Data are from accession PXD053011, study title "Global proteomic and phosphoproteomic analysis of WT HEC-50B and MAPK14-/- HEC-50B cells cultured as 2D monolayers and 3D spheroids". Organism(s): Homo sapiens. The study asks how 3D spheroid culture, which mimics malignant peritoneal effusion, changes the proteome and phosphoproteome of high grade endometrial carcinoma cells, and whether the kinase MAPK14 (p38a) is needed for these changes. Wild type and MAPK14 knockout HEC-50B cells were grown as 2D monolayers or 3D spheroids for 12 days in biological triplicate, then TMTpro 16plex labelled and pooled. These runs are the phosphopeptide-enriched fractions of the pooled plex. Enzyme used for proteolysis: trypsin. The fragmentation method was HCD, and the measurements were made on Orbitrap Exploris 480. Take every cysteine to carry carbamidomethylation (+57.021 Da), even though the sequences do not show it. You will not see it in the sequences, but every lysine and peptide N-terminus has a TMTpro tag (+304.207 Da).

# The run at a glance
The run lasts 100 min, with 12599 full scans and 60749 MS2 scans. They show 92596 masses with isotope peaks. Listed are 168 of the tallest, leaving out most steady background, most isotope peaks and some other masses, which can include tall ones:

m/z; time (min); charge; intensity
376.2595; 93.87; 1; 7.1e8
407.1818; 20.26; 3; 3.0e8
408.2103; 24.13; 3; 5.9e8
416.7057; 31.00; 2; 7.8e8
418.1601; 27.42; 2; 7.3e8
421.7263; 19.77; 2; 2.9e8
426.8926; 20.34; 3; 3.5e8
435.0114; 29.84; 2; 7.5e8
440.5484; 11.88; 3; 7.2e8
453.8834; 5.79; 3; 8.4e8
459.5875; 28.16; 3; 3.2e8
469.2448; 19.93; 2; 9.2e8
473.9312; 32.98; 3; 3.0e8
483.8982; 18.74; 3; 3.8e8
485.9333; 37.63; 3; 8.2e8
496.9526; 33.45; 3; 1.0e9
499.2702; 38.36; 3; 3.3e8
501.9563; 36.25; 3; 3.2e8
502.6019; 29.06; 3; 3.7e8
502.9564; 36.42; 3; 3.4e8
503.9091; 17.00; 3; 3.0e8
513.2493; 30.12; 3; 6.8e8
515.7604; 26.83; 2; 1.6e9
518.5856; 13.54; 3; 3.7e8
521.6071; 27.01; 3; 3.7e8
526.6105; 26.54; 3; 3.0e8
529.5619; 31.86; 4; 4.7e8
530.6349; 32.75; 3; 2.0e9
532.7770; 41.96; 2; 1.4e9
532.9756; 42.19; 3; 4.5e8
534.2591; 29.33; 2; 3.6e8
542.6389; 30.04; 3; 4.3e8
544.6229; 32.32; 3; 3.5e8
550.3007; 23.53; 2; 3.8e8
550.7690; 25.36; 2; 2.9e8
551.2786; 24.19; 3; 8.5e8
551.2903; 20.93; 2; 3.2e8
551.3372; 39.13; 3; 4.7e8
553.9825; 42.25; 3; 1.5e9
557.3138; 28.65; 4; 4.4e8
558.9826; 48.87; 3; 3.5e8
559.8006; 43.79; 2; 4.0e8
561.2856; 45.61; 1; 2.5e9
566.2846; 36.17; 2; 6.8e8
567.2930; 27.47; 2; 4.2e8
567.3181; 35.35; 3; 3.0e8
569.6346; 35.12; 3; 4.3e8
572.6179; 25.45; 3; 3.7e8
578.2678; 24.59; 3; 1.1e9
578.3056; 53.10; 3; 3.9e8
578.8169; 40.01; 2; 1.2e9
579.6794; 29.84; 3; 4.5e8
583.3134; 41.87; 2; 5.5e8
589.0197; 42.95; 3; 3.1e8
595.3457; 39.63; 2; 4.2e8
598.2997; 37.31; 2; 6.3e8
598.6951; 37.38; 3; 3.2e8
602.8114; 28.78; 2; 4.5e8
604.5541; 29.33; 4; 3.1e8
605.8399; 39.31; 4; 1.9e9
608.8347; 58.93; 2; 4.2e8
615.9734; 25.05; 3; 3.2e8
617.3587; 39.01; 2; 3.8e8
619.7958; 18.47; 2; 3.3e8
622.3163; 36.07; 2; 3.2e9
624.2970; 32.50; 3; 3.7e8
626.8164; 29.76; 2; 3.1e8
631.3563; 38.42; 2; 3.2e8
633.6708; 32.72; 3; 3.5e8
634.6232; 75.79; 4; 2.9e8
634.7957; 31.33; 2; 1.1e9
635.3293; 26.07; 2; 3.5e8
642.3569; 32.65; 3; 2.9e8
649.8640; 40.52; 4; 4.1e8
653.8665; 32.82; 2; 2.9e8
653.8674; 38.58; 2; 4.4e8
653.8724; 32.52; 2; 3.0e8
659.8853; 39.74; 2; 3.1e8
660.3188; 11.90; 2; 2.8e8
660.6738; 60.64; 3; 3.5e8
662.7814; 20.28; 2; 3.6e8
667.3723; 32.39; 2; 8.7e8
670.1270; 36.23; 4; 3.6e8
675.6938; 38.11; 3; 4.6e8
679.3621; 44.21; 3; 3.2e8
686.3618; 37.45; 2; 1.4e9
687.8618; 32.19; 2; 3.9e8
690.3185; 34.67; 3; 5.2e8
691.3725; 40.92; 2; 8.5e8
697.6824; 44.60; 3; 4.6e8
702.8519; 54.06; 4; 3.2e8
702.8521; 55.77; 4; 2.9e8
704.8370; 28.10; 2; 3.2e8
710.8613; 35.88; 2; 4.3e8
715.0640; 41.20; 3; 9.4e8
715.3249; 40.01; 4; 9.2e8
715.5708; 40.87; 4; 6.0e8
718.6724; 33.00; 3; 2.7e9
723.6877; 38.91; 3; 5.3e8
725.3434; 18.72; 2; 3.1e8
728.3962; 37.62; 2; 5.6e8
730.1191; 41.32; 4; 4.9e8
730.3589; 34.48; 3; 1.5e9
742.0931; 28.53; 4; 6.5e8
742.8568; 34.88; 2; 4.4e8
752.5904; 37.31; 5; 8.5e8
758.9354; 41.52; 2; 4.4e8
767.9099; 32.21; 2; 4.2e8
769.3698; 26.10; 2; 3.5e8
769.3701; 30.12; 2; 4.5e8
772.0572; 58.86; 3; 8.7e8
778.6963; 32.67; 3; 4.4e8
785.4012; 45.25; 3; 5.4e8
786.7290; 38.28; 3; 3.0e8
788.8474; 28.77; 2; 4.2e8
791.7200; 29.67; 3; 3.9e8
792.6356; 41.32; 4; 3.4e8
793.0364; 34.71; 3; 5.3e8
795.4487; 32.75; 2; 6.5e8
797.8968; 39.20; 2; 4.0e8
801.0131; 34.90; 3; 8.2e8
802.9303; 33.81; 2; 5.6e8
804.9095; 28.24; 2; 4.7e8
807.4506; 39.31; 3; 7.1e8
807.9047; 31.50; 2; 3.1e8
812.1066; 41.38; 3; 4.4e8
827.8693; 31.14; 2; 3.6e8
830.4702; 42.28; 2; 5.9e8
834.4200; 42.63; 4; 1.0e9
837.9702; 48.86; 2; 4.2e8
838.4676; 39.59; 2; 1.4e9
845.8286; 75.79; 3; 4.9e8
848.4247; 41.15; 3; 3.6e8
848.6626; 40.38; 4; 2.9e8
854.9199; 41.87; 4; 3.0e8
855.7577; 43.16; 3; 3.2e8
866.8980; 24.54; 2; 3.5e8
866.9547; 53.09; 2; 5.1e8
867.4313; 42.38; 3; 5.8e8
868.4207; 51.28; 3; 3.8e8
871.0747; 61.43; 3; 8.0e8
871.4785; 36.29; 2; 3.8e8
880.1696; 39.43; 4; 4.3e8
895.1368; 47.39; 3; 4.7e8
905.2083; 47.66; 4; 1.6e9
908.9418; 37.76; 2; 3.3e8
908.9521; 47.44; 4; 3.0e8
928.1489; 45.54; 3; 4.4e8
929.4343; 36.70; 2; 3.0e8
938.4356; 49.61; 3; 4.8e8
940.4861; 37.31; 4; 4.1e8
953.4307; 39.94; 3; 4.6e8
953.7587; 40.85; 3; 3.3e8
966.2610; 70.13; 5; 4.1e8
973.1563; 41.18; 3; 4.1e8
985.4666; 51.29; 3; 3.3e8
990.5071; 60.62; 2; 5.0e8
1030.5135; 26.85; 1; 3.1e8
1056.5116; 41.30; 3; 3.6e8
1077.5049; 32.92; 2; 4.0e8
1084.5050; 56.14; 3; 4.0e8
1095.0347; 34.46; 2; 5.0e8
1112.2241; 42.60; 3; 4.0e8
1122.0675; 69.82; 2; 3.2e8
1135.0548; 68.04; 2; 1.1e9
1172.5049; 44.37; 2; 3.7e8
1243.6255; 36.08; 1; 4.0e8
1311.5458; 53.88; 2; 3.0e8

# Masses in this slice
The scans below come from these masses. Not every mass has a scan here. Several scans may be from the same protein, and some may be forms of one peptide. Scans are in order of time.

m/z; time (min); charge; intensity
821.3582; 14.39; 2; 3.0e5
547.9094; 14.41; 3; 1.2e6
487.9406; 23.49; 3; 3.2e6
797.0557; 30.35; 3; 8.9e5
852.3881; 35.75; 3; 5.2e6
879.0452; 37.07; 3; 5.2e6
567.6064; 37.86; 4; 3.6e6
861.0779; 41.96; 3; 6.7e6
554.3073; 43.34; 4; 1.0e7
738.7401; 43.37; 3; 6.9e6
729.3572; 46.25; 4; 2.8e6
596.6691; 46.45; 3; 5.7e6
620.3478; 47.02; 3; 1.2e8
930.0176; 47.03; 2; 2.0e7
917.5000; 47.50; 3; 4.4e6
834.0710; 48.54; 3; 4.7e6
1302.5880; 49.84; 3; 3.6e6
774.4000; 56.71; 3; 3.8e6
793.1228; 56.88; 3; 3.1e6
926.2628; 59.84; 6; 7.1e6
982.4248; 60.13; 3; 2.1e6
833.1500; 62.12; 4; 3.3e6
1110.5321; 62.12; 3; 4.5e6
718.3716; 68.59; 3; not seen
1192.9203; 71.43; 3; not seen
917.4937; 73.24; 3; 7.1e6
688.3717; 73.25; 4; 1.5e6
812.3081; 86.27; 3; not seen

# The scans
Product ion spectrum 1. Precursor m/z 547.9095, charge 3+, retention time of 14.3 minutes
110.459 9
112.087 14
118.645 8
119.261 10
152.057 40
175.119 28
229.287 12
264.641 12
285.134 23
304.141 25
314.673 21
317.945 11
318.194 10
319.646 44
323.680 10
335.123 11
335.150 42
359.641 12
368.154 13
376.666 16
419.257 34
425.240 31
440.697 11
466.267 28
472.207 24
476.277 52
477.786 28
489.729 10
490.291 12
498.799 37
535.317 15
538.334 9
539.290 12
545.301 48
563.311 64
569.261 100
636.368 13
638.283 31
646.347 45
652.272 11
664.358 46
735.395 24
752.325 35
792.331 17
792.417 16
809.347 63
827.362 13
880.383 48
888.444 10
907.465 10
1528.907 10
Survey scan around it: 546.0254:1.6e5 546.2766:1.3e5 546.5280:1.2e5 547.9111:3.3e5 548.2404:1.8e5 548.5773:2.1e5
Peptide matches:
  NGSTAGNS[+79.9663]PHCR | 99%
Protein: DnaJ homolog subfamily B member 14 (DNAJB14, Q8TBM8)
Peak identities:
  112.087 imm. R-NH3
  175.119 y1
  285.134 y4++
  319.646 y5-H3PO4++
  335.150 y2
  376.666 y6-H3PO4++
  419.257 b1
  440.697 y8-H3PO4++
  472.207 y3
  476.277 b2
  535.317 a3
  545.301 b3-H2O
  563.311 b3
  569.261 y4
  636.368 a4
  638.283 y5-H3PO4
  646.347 b4-H2O
  664.358 b4
  735.395 b5
  752.325 y6-H3PO4
  792.417 b6
  809.347 y7-H3PO4
  880.383 y8-H3PO4
  888.444 b7-H2O

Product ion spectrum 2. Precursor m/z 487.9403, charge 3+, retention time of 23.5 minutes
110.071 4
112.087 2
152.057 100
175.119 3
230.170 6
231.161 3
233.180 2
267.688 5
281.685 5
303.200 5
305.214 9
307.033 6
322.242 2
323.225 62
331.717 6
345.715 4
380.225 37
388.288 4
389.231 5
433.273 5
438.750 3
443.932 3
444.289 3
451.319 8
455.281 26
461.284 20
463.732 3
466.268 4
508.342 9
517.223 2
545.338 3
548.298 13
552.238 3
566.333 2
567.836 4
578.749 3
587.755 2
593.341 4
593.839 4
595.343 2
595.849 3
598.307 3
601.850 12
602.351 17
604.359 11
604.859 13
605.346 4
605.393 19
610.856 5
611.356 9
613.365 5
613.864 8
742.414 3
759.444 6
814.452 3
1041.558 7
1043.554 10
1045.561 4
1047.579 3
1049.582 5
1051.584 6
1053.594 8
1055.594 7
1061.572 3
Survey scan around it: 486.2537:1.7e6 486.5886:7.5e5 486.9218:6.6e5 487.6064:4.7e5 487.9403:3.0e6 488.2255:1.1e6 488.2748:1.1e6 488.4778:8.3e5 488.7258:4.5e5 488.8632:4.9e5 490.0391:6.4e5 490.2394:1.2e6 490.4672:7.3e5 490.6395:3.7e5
Peptide matches:
  RTQS[+79.9663]PGK | 99%
Protein: AT-rich interactive domain-containing protein 4B (ARID4B, Q4LE39)
Peak identities:
  112.087 imm. R-NH3
  231.161 b1++
  281.685 b2++
  303.200 y3++
  305.214 whole tag
  345.715 b3++
  380.225 b4-H3PO4++
  451.319 y1
  455.281 precursor-H3PO4+++
  508.342 y2
  545.338 b2-NH3
  605.393 y3
  759.444 b4-H3PO4

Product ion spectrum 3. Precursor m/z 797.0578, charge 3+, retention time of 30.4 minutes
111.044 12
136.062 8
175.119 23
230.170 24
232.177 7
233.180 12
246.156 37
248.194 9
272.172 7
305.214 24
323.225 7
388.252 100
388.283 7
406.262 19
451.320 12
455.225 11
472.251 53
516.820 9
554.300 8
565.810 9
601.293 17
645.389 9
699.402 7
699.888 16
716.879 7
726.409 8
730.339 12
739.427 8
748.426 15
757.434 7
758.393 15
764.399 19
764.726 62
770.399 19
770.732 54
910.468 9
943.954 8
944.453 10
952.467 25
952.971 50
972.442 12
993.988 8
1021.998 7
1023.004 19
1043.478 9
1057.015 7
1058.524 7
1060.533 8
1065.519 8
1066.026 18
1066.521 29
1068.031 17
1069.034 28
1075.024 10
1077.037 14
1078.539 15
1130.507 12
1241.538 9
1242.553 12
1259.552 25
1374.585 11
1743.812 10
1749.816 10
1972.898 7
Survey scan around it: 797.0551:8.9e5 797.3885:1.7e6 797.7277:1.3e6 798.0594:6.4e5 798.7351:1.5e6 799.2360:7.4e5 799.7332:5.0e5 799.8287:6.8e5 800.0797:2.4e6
Peptide matches:
  T[+79.9663]PKDESANQEEPEAR | 99%
Protein: Vasodilator-stimulated phosphoprotein (VASP, P50552)
Peak identities:
  175.119 y1
  246.156 y2
  305.214 whole tag
  455.225 y4-NH3
  472.251 y4
  516.820 b4-H3PO4++
  565.810 b4++
  601.293 y5
  645.389 int(PKD)
  730.339 y6
  764.399 precursor-H3PO4+++
  910.468 b11-H3PO4++
  943.954 y14-NH3++
  944.453 y14-NH3++ isotope
  952.467 y14++
  952.971 y14++ isotope
  972.442 y8
  1043.478 y9
  1130.507 y10
  1241.538 y11-H2O
  1259.552 y11
  1374.585 y12

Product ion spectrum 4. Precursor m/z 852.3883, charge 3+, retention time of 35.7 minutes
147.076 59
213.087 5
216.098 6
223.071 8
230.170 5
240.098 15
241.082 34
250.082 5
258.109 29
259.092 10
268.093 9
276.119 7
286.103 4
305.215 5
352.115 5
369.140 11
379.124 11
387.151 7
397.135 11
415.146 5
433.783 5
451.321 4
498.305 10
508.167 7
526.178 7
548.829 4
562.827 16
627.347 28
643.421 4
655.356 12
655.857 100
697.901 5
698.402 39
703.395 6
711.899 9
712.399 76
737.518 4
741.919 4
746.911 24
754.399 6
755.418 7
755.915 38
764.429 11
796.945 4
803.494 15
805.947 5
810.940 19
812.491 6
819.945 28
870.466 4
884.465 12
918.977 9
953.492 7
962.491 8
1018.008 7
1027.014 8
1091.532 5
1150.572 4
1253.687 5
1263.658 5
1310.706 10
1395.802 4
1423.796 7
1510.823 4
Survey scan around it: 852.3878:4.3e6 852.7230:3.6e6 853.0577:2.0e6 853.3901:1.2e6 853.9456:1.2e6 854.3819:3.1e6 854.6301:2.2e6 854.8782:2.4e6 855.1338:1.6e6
Peptide matches:
  KEEEDDY[+79.9663]EAASDFYR | 65%
  KEEEDDYEAASDFY[+79.9663]R | 20%
Protein: Ribosomal protein S6 kinase delta-1 (RPS6KC1, Q96S38)
Peak identities for the first candidate:
  305.215 whole tag
  433.783 b2++
  498.305 b3++
  562.827 b4++
  737.518 b1

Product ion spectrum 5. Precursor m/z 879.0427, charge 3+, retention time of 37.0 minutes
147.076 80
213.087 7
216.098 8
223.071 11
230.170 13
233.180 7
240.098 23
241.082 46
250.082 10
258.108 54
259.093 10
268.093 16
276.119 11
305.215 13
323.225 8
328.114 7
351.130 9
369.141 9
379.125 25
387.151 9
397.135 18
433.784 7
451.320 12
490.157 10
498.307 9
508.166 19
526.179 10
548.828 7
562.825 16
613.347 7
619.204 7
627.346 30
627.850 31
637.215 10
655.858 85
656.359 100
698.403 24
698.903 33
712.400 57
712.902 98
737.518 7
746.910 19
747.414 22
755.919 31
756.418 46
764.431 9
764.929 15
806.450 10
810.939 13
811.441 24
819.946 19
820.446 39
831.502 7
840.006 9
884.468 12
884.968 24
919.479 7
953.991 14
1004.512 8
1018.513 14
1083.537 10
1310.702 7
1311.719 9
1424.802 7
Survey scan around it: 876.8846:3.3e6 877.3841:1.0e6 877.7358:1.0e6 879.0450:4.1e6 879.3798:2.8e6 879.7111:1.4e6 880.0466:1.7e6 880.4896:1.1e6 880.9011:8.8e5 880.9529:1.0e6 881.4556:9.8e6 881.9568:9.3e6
Peptide matches:
  KEEEDDY[+79.9663]EAASDFY[+79.9663]R | 80%
  KEEEDDY[+79.9663]EAAS[+79.9663]DFYR | 10%
Protein: Ribosomal protein S6 kinase delta-1 (RPS6KC1, Q96S38)
Peak identities for the first candidate:
  305.215 whole tag
  433.784 b2++
  498.307 b3++
  562.825 b4++
  737.518 b1

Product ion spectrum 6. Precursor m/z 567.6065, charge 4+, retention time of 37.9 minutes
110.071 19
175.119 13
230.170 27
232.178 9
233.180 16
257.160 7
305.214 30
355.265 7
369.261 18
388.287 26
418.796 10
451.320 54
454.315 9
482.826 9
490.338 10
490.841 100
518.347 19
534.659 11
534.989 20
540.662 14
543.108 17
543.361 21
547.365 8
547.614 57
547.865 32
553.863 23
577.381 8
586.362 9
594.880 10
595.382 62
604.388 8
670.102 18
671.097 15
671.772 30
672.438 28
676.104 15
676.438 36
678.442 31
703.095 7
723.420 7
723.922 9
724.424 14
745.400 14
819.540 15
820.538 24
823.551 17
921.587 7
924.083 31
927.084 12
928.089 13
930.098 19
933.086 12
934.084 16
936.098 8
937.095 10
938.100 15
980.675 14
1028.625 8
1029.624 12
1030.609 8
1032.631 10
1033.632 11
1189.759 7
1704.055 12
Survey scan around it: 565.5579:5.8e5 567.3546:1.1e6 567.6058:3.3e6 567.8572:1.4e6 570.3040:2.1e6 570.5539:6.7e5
Peptide matches:
  KVAGAAT[+79.9663]PKK | 99%
Protein: Histone H1.3 (H1-3, P16402)
Peak identities:
  305.214 whole tag
  369.261 b1++
  418.796 b2++
  451.320 y1
  454.315 b3++
  482.826 b4++
  490.841 y3++
  518.347 b5++
  543.108 precursor-H3PO4++++
  543.361 precursor-H3PO4++++ isotope
  553.863 b6++
  595.382 b7-H3PO4++
  980.675 y3
  1189.759 b7-H3PO4

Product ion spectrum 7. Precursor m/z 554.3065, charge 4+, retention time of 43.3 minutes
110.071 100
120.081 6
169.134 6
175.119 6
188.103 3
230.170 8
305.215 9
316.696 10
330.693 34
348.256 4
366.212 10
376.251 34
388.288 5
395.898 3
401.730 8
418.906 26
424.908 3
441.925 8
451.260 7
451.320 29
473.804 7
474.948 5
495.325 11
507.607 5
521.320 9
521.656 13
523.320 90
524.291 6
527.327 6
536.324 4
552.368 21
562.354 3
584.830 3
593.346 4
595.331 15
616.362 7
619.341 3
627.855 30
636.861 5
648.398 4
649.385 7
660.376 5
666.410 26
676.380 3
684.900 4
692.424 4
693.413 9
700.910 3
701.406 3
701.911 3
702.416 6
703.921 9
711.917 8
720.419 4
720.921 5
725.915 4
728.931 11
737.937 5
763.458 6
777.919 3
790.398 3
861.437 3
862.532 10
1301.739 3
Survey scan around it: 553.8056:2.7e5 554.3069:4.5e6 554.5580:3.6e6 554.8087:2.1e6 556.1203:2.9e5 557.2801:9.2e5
Peptide matches:
  AFHAALRNS[+79.9663]PVNTK | 99%
Protein: Actin-related protein 2/3 complex subunit 5-like protein (ARPC5L, Q9BPX5)
Peak identities:
  110.071 imm. H
  120.081 imm. F
  305.215 whole tag
  330.693 b3++
  348.256 a1
  366.212 b4++
  376.251 b1
  395.898 b8+++
  401.730 b5++
  451.320 y1
  495.325 a2
  523.320 b2
  536.324 b7++
  552.368 y2
  584.830 b8-NH3++
  593.346 b8++
  627.855 b9-H3PO4++
  648.398 y3-H2O
  649.385 y3-NH3
  660.376 b3
  666.410 y3
  676.380 b10-H3PO4++
  693.413 y10-H3PO4++
  725.915 b11-H3PO4++
  728.931 y11-H3PO4++
  777.919 y11++
  862.532 y5

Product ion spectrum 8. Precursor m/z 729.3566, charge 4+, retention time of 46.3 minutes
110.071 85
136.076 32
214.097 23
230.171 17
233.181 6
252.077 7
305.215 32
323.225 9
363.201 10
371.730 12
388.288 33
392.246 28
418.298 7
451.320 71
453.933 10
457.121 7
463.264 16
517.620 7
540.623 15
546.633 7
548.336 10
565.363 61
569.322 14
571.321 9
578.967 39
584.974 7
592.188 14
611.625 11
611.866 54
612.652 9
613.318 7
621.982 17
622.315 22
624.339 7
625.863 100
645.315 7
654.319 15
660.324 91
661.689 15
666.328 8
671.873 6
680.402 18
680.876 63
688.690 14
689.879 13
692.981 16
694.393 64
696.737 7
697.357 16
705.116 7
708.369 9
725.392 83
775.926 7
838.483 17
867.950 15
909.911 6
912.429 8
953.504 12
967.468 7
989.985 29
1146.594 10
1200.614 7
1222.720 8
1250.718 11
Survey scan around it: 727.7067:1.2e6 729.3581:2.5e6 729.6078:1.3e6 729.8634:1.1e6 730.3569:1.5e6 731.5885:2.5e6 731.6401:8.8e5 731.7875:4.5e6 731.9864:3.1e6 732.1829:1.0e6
Peptide matches:
  SPPRPSPGGLHYS[+79.9663]DEDICNK | 99%
Protein: Protein sidekick-1 (SDK1, Q7Z5N4)
Peak identities:
  110.071 imm. H
  136.076 imm. Y
  305.215 whole tag
  363.201 y3++
  371.730 b4++
  392.246 b1
  451.320 y1
  463.264 b11+++
  517.620 b12+++
  548.336 y2-NH3
  565.363 y2
  569.322 b9++
  611.625 b14+++
  625.863 b10++
  692.981 b16+++
  694.393 b11++
  708.369 y3-NH3
  725.392 y3
  775.926 b12++
  838.483 y4
  867.950 b14-H3PO4++
  953.504 y5
  989.985 b16-H3PO4++
  1222.720 a10
  1250.718 b10

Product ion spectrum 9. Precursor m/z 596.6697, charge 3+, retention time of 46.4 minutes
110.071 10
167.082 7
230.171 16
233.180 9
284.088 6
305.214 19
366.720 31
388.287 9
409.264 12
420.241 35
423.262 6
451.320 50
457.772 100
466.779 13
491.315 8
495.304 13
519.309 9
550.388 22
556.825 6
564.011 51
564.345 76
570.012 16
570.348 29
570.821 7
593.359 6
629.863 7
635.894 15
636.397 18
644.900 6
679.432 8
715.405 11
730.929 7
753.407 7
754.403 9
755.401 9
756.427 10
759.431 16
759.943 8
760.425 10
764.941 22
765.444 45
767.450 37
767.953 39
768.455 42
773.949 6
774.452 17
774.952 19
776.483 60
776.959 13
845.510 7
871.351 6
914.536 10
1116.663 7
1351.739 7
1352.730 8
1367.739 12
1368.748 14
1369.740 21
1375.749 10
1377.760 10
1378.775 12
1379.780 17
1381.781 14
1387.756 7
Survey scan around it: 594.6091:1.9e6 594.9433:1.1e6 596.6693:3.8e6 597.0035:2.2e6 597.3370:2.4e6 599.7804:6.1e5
Peptide matches:
  DVGRLS[+79.9663]PEVK | 99%
Protein: Tuberin (TSC2, P49815)
Peak identities:
  305.214 whole tag
  366.720 b4++
  420.241 b1
  423.262 b5++
  451.320 y1
  457.772 b6-H3PO4++
  491.315 a2
  519.309 b2
  550.388 y2
  564.011 precursor-H3PO4+++
  564.345 precursor-H3PO4+++ isotope
  570.821 b8-H3PO4++
  635.894 y9-H3PO4++
  636.397 y9-H3PO4++ isotope
  679.432 y3
  715.405 b4-NH3
  776.483 y4
  845.510 b5
  914.536 b6-H3PO4
  1351.739 y9-NH3
  1368.748 y9
  1369.740 y9 isotope

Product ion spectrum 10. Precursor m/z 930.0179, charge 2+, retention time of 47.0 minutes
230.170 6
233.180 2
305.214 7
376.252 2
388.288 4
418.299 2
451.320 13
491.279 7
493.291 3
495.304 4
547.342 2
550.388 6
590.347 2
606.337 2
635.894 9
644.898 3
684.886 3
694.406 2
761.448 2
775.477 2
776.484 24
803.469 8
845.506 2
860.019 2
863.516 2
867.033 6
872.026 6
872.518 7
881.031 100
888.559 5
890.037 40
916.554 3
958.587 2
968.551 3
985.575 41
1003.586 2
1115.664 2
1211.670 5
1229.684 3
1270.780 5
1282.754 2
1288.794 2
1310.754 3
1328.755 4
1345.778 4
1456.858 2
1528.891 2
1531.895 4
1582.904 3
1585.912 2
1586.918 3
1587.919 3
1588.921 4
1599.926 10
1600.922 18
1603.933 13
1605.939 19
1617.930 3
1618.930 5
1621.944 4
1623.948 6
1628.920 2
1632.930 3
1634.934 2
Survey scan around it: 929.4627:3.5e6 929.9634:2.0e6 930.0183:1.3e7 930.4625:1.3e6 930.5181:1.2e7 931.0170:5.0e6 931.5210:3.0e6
Relative to scan 9, this peptide measures about 71.03 Da heavier. Shared peaks include scan 9's y1, y2 and y4. Shifted by that mass: that scan's b1 to 491.279 (b2 here), b2 to 590.347 (b3 here), b5 to 916.554 (b6 here).
Peptide matches:
  ADVGRLS[+79.9663]PEVK | 99%
Protein: Tuberin (TSC2, P49815)
Peak identities:
  305.214 whole tag
  376.252 b1
  451.320 y1
  491.279 b2
  493.291 b7-H3PO4++
  550.388 y2
  590.347 b3
  606.337 b9-H3PO4++
  635.894 y9-H3PO4++
  684.886 y9++
  775.477 a5
  776.484 y4
  803.469 b5
  845.506 y5-H3PO4
  881.031 precursor-H3PO4++
  888.559 a6
  916.554 b6
  958.587 y6-H3PO4
  985.575 b7-H3PO4
  1211.670 b9-H3PO4
  1270.780 y9-H3PO4

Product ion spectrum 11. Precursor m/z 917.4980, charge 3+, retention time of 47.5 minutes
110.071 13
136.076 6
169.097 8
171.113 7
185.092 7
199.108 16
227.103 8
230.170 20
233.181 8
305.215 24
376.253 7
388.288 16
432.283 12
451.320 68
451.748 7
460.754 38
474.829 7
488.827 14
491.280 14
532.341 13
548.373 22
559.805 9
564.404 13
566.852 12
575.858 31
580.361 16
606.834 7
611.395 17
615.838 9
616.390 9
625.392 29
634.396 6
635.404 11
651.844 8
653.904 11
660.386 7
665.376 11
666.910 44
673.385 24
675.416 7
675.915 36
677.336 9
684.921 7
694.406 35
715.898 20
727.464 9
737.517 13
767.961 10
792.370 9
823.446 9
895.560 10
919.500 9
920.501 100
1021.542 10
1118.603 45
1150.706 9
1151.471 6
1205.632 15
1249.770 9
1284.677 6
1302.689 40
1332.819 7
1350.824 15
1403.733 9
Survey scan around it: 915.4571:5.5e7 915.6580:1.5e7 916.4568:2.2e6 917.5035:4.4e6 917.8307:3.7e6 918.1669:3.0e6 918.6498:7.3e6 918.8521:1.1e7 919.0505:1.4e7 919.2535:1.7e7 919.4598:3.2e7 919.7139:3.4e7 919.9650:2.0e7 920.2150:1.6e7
Peptide matches:
  KGS[+79.9663]LSSVTPSPTPENEK | 98%
Protein: Amyloid beta precursor protein binding family B member 2 (APBB2, Q92870)
Peak identities:
  171.113 int(TP-CO)
  185.092 int(PS)
  199.108 int(TP)
  227.103 int(PE)
  305.215 whole tag
  432.283 b3-H3PO4++
  451.320 y1
  451.748 y5-H2O++
  460.754 y5++
  488.827 b4-H3PO4++
  532.341 b5-H3PO4++
  559.805 y7++
  575.858 b6-H3PO4++
  580.361 y2
  615.838 b6-H2O++
  625.392 b7-H3PO4++
  651.844 y9++
  665.376 b7-H2O++
  675.915 b8-H3PO4++
  694.406 y3
  715.898 b8-H2O++
  737.517 b1
  767.961 b10-H3PO4++
  823.446 y4
  920.501 y5
  1021.542 y6
  1118.603 y7
  1150.706 b6-H3PO4
  1205.632 y8
  1249.770 b7-H3PO4
  1284.677 y9-H2O
  1302.689 y9
  1350.824 b8-H3PO4
  1403.733 y10

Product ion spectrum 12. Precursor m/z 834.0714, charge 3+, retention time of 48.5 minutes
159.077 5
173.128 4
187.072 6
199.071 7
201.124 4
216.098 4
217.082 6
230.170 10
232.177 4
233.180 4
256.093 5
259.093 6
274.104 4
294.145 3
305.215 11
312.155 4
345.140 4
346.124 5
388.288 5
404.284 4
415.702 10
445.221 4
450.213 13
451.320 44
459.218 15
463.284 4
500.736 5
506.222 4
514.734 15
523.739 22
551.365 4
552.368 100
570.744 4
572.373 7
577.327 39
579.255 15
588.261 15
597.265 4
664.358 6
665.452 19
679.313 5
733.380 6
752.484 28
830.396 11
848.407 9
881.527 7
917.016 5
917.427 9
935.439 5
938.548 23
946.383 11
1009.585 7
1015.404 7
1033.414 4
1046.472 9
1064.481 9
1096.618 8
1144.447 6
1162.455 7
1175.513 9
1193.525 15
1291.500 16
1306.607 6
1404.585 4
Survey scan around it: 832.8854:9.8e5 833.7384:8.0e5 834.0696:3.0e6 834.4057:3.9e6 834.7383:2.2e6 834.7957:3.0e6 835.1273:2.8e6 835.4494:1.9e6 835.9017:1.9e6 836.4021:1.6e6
Peptide matches:
  GTNSS[+79.9663]DSEELSAGESITK | 95%
Protein: AT-rich interactive domain-containing protein 4B (ARID4B, Q4LE39)
Peak identities:
  159.077 int(SA)
  173.128 int(LS-CO)
  187.072 int(GE)
  199.071 int(SE-H2O)
  201.124 int(LS)
  216.098 int(TN)
  217.082 int(SE)
  256.093 int(GES-H2O)
  259.093 int(EE)
  274.104 int(GES)
  305.215 whole tag
  345.140 int(SAGE)
  346.124 int(SEE)
  451.320 y1
  463.284 b2
  552.368 y2
  577.327 b3
  664.358 b4
  665.452 y3
  733.380 b5-H3PO4
  752.484 y4
  848.407 b6-H3PO4
  881.527 y5
  935.439 b7-H3PO4
  938.548 y6
  946.383 b6
  1009.585 y7
  1015.404 b7-H2O
  1033.414 b7
  1064.481 b8-H3PO4
  1096.618 y8
  1144.447 b8-H2O
  1162.455 b8
  1193.525 b9-H3PO4
  1291.500 b9
  1306.607 b10-H3PO4
  1404.585 b10

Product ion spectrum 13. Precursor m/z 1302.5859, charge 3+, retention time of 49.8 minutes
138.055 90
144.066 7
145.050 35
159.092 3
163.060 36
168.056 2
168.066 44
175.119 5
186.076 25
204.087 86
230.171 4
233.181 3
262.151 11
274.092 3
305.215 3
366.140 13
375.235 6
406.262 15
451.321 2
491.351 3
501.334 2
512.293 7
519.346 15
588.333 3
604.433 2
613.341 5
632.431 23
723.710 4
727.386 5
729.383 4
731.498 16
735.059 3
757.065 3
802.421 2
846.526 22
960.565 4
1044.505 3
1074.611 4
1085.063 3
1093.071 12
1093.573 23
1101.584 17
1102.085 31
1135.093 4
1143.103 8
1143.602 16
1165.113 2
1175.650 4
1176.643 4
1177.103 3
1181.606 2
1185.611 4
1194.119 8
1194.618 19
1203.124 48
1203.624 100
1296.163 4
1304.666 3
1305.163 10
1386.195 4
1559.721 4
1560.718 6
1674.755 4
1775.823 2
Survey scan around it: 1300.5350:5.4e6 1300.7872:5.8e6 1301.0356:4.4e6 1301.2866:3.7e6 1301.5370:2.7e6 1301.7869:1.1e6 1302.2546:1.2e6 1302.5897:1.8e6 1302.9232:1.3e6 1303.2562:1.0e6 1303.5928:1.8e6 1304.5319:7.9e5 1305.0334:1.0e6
Peptide matches: none found

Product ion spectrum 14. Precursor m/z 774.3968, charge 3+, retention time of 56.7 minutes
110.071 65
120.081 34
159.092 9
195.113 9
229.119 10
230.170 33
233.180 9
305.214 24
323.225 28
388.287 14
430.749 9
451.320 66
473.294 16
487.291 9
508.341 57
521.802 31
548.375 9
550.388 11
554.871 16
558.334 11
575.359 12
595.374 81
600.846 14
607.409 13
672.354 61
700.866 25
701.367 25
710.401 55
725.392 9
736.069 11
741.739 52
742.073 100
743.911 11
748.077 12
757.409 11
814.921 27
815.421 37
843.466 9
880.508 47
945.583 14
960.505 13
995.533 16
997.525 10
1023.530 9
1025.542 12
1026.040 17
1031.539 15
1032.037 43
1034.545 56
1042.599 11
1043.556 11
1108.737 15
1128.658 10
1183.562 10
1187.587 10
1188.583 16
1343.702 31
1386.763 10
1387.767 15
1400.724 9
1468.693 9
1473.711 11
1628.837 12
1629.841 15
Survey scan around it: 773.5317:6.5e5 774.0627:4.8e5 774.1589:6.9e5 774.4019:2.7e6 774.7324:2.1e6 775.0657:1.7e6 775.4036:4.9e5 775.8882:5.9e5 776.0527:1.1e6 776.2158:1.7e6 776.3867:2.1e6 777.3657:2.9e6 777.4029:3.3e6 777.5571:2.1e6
Peptide matches:
  NRPTSIS[+79.9663]WDGLDSGK | 99%
Protein: Phosphatidylethanolamine-binding protein 1 (PEBP1, P30086)
Peak identities:
  159.092 imm. W
  229.119 int(LD)
  305.214 whole tag
  430.749 b5++
  451.320 y1
  487.291 b6++
  508.341 y2
  521.802 b7-H3PO4++
  558.334 b2-NH3
  575.359 b2
  595.374 y3
  672.354 b9-H3PO4++
  700.866 b10-H3PO4++
  701.367 b10-H3PO4++ isotope
  710.401 y4
  741.739 precursor-H3PO4+++
  742.073 precursor-H3PO4+++ isotope
  757.409 b11-H3PO4++
  814.921 b12-H3PO4++
  815.421 b12-H3PO4++ isotope
  843.466 b5-NH3
  880.508 y6
  995.533 y7
  1042.599 b7-H3PO4
  1343.702 b9-H3PO4
  1400.724 b10-H3PO4
  1628.837 b12-H3PO4
  1629.841 b12-H3PO4 isotope

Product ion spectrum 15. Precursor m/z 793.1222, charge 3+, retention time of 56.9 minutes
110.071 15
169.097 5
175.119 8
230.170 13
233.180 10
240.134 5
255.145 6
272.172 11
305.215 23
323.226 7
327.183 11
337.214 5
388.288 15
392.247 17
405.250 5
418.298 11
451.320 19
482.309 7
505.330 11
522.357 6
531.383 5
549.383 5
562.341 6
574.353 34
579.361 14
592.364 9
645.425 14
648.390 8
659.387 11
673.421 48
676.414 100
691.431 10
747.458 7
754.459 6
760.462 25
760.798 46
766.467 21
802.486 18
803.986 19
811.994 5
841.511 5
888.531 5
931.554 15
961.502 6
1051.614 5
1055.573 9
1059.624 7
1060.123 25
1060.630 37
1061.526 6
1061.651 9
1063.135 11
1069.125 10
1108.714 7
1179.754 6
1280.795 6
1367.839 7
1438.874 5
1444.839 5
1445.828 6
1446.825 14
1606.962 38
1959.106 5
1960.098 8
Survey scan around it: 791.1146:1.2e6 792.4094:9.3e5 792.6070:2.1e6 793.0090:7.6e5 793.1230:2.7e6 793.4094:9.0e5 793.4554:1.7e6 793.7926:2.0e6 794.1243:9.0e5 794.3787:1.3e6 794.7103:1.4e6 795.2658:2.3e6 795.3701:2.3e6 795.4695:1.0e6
Peptide matches:
  SLS[+79.9663]VPAASTAKPPPLPR | 99%
Protein: Tuberin (TSC2, P49815)
Peak identities:
  169.097 int(PA)
  175.119 y1
  240.134 int(PAA)
  255.145 y2-NH3
  272.172 y2
  305.215 whole tag
  392.247 b1
  405.250 int(PPPL)
  482.309 y4
  505.330 b2
  574.353 b3-H3PO4
  579.361 y5
  659.387 y6-NH3
  673.421 b4-H3PO4
  676.414 y6
  760.462 precursor-H3PO4+++
  760.798 precursor-H3PO4+++ isotope
  802.486 b11-H3PO4++
  803.986 y13++
  841.511 b6-H3PO4
  1108.714 y7
  1179.754 y8
  1280.795 y9
  1367.839 y10
  1438.874 y11
  1606.962 y13

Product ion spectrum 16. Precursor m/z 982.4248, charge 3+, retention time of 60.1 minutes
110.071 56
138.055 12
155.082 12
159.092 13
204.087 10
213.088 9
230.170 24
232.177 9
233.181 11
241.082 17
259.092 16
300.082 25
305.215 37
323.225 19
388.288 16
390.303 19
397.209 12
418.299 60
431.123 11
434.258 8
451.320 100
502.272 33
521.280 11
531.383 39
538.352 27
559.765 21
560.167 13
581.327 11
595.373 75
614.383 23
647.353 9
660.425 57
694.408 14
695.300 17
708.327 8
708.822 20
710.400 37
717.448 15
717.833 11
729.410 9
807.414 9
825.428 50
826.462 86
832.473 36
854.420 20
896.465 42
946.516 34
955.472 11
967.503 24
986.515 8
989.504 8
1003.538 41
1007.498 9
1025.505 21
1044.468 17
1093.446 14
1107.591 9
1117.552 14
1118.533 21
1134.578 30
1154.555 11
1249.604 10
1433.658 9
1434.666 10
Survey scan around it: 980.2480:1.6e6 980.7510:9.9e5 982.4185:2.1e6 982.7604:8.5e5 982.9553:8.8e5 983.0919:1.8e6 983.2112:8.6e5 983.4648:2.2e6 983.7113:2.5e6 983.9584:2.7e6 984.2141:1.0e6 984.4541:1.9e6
Peptide matches:
  ILEGDNGMDS[+79.9663]DMEEEADDGSK | 99%
Protein: Caspase activity and apoptosis inhibitor 1 (CAAP1, Q9H8G2)
Peak identities:
  241.082 int(EE-H2O)
  259.092 int(EE)
  305.215 whole tag
  390.303 a1
  418.299 b1
  451.320 y1
  531.383 b2
  538.352 y2
  595.373 y3
  660.425 b3
  710.400 y4
  717.448 b4
  807.414 y5-H2O
  825.428 y5
  832.473 b5
  896.465 y6
  946.516 b6
  986.515 b7-NH3
  1003.538 b7
  1007.498 y7-H2O
  1025.505 y7
  1117.552 b8-NH3
  1134.578 b8
  1154.555 y8
  1249.604 b9
  1433.658 b11-H3PO4
  1434.666 b11-H3PO4 isotope

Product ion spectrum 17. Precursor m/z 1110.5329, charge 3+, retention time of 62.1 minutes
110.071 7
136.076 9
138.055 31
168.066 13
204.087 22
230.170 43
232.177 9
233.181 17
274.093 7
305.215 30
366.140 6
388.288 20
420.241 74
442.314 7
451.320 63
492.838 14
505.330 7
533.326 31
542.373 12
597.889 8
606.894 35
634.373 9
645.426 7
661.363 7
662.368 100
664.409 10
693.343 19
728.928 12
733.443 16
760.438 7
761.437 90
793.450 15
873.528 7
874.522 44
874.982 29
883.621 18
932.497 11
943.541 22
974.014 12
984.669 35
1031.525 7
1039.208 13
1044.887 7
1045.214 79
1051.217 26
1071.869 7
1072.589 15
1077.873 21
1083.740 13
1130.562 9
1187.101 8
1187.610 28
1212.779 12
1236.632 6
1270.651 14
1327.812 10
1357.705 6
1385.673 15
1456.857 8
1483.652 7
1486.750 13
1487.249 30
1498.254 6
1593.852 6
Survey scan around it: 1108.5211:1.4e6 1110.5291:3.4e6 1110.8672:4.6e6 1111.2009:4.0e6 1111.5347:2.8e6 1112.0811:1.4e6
Peptide matches:
  DIEVLS[+79.9663]EDT[+79.9663]DYEEDEVTKK | 99%
Protein: AT-rich interactive domain-containing protein 4B (ARID4B, Q4LE39)
Peak identities:
  136.076 imm. Y
  305.215 whole tag
  420.241 b1
  442.314 y2++
  451.320 y1
  492.838 y3++
  505.330 a2
  533.326 b2
  542.373 y4++
  597.889 y5-H2O++
  606.894 y5++
  634.373 a3
  662.368 b3
  664.409 y6++
  728.928 y7++
  733.443 a4
  761.437 b4
  793.450 y8++
  874.522 b5
  874.982 y9++
  883.621 y2
  932.497 y10++
  943.541 b6-H3PO4
  974.014 y11-H3PO4++
  984.669 y3
  1031.525 y12-H3PO4++
  1072.589 b7-H3PO4
  1077.873 precursor-H3PO4+++
  1083.740 y4
  1187.610 b8-H3PO4
  1212.779 y5
  1327.812 y6
  1456.857 y7
  1483.652 b10-H3PO4

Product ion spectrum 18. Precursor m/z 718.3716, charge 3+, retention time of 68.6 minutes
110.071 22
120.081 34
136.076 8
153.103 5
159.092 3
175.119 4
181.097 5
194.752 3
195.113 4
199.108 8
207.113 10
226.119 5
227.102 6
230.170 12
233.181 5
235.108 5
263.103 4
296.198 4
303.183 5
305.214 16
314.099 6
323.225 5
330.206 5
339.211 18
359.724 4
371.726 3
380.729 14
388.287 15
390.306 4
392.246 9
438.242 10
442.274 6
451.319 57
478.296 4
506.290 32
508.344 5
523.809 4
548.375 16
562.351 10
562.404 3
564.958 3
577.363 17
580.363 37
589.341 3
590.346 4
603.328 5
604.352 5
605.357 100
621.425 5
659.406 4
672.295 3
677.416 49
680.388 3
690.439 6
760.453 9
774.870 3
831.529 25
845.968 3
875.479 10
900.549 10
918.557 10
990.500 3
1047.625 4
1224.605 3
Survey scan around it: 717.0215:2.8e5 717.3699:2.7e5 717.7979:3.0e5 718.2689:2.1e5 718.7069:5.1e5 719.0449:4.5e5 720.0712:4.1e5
Peptide matches:
  SNVLLSFDDT[+79.9663]PEK | 99%
Protein: Tuberin (TSC2, P49815)
Peak identities:
  120.081 imm. F
  199.108 int(PE-CO)
  207.113 int(SF-CO)
  227.102 int(PE)
  235.108 int(SF)
  263.103 int(FD)
  305.214 whole tag
  330.206 y3-H2O++
  339.211 y3++
  380.729 y4-H3PO4++
  392.246 b1
  438.242 y5-H3PO4++
  451.319 y1
  478.296 a2
  506.290 b2
  562.351 y2-H2O
  577.363 a3
  580.363 y2
  605.357 b3
  659.406 y3-H2O
  677.416 y3
  760.453 y4-H3PO4
  831.529 b5
  875.479 y5-H3PO4
  900.549 b6-H2O
  918.557 b6
  990.500 y6-H3PO4
  1047.625 b7-H2O
  1224.605 y8-H3PO4

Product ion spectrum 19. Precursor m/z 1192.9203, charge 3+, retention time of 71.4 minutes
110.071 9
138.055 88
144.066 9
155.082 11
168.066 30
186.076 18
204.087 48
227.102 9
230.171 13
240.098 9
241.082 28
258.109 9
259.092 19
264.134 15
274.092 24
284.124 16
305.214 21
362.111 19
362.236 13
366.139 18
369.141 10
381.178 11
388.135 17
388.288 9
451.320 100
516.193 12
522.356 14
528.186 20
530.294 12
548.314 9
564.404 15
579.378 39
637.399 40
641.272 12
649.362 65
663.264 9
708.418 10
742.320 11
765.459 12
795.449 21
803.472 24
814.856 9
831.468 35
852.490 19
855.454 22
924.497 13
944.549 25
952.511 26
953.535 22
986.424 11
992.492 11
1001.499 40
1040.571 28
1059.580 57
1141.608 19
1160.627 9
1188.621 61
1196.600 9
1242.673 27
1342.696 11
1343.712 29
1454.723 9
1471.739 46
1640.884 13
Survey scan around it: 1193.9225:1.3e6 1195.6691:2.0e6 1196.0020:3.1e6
Peptide matches: not identified

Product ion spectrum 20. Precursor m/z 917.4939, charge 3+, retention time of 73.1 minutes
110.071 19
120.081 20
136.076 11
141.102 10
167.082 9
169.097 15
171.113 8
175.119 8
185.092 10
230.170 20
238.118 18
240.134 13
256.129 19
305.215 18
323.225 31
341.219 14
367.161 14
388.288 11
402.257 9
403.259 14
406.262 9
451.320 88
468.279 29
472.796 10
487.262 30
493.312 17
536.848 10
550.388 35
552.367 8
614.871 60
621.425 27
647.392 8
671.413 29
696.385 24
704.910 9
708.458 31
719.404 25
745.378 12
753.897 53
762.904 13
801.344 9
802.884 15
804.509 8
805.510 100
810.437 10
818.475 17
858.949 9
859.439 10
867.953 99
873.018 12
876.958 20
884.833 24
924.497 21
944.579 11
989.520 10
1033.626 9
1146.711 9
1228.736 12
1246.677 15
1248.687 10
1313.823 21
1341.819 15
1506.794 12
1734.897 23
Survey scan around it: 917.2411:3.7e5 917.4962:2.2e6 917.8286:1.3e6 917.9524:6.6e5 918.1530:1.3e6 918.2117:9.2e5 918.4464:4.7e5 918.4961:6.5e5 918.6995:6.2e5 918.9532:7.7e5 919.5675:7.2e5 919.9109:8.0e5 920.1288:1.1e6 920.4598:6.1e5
Peptide matches:
  TLQRLS[+79.9663]SGFDDIDLPSAVK | 90%
  TLQRLSS[+79.9663]GFDDIDLPSAVK | 5%
Protein: Plakophilin-3 (PKP3, Q9Y446)
Peak identities for the first candidate:
  120.081 imm. F
  167.082 int(PS-H2O)
  171.113 int(AV)
  185.092 int(PS)
  238.118 int(PSA-H2O)
  256.129 int(PSA)
  305.215 whole tag
  402.257 b4++
  403.259 y5++
  406.262 b1
  451.320 y1
  493.312 b6-H3PO4++
  550.388 y2
  621.425 y3
  696.385 b10-H3PO4++
  708.458 y4
  745.378 b10++
  753.897 b11-H3PO4++
  802.884 b11++
  805.510 y5
  810.437 b12-H3PO4++
  867.953 b13-H3PO4++
  884.833 precursor-H3PO4+++
  924.497 b14-H3PO4++
  1033.626 y7
  1146.711 y8
  1506.794 b11-H3PO4
  1734.897 b13-H3PO4

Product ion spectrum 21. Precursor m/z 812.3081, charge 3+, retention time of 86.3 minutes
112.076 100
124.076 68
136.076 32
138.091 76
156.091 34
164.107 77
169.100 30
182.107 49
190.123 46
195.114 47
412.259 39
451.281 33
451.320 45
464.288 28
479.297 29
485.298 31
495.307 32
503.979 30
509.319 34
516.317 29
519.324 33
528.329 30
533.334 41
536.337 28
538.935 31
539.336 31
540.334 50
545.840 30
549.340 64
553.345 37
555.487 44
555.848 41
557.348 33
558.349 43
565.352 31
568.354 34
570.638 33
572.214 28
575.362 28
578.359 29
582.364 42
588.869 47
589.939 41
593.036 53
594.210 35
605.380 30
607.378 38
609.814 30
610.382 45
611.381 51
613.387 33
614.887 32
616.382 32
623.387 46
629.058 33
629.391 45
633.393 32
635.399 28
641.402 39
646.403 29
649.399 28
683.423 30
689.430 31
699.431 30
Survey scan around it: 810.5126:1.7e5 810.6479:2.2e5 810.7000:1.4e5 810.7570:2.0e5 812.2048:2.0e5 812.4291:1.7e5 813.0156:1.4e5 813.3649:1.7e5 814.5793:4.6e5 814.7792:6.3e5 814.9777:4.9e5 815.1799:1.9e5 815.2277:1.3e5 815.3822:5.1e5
Peptide matches: unknown

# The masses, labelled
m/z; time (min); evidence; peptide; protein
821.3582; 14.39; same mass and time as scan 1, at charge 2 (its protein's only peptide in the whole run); NGSTAGNS[+79.9663]PHCR; DNAJB14 (rests on one peptide)
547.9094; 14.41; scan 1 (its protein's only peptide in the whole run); NGSTAGNS[+79.9663]PHCR; DNAJB14 (rests on one peptide)
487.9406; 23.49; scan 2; RTQS[+79.9663]PGK; ARID4B
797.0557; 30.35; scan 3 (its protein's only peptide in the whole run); T[+79.9663]PKDESANQEEPEAR; VASP (rests on one peptide)
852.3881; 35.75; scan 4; KEEEDDY[+79.9663]EAASDFYR (site uncertain); RPS6KC1
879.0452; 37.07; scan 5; KEEEDDY[+79.9663]EAASDFY[+79.9663]R (site uncertain); RPS6KC1
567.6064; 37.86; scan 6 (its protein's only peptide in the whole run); KVAGAAT[+79.9663]PKK; H1-3 (rests on one peptide)
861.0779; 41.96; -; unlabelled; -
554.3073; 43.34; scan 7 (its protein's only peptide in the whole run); AFHAALRNS[+79.9663]PVNTK; ARPC5L (rests on one peptide)
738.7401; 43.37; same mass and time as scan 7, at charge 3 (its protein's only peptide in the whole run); AFHAALRNS[+79.9663]PVNTK; ARPC5L (rests on one peptide)
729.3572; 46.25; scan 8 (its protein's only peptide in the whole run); SPPRPSPGGLHYS[+79.9663]DEDICNK; SDK1 (rests on one peptide)
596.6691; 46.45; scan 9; DVGRLS[+79.9663]PEVK; TSC2
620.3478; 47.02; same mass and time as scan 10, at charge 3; ADVGRLS[+79.9663]PEVK; TSC2
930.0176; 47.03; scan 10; ADVGRLS[+79.9663]PEVK; TSC2
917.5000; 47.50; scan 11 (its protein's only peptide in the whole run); KGS[+79.9663]LSSVTPSPTPENEK; APBB2 (rests on one peptide)
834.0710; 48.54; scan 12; GTNSS[+79.9663]DSEELSAGESITK; ARID4B
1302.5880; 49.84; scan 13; unlabelled; -
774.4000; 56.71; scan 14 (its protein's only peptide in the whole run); NRPTSIS[+79.9663]WDGLDSGK; PEBP1 (rests on one peptide)
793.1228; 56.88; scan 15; SLS[+79.9663]VPAASTAKPPPLPR; TSC2
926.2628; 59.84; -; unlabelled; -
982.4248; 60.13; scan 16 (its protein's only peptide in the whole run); ILEGDNGMDS[+79.9663]DMEEEADDGSK; CAAP1 (rests on one peptide)
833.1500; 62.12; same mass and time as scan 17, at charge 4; DIEVLS[+79.9663]EDT[+79.9663]DYEEDEVTKK; ARID4B
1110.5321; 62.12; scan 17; DIEVLS[+79.9663]EDT[+79.9663]DYEEDEVTKK; ARID4B
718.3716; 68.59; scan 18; SNVLLSFDDT[+79.9663]PEK; TSC2
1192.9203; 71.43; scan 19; unlabelled; -
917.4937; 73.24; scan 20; TLQRLS[+79.9663]SGFDDIDLPSAVK (site uncertain); PKP3
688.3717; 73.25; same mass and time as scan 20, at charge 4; TLQRLS[+79.9663]SGFDDIDLPSAVK (site uncertain); PKP3
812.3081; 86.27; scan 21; unlabelled; -

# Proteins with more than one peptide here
- Scans 2, 12 and 17: 3 peptides of AT-rich interactive domain-containing protein 4B (ARID4B, Q4LE39). These scans cover residues 785-803, 1149-1166 and 1187-1193 of its 1312 residues.
- Scans 9, 10, 15 and 18: 4 peptides of Tuberin (TSC2, P49815). These scans cover residues 918-930, 1252-1268 and 1405-1415 of its 1807 residues.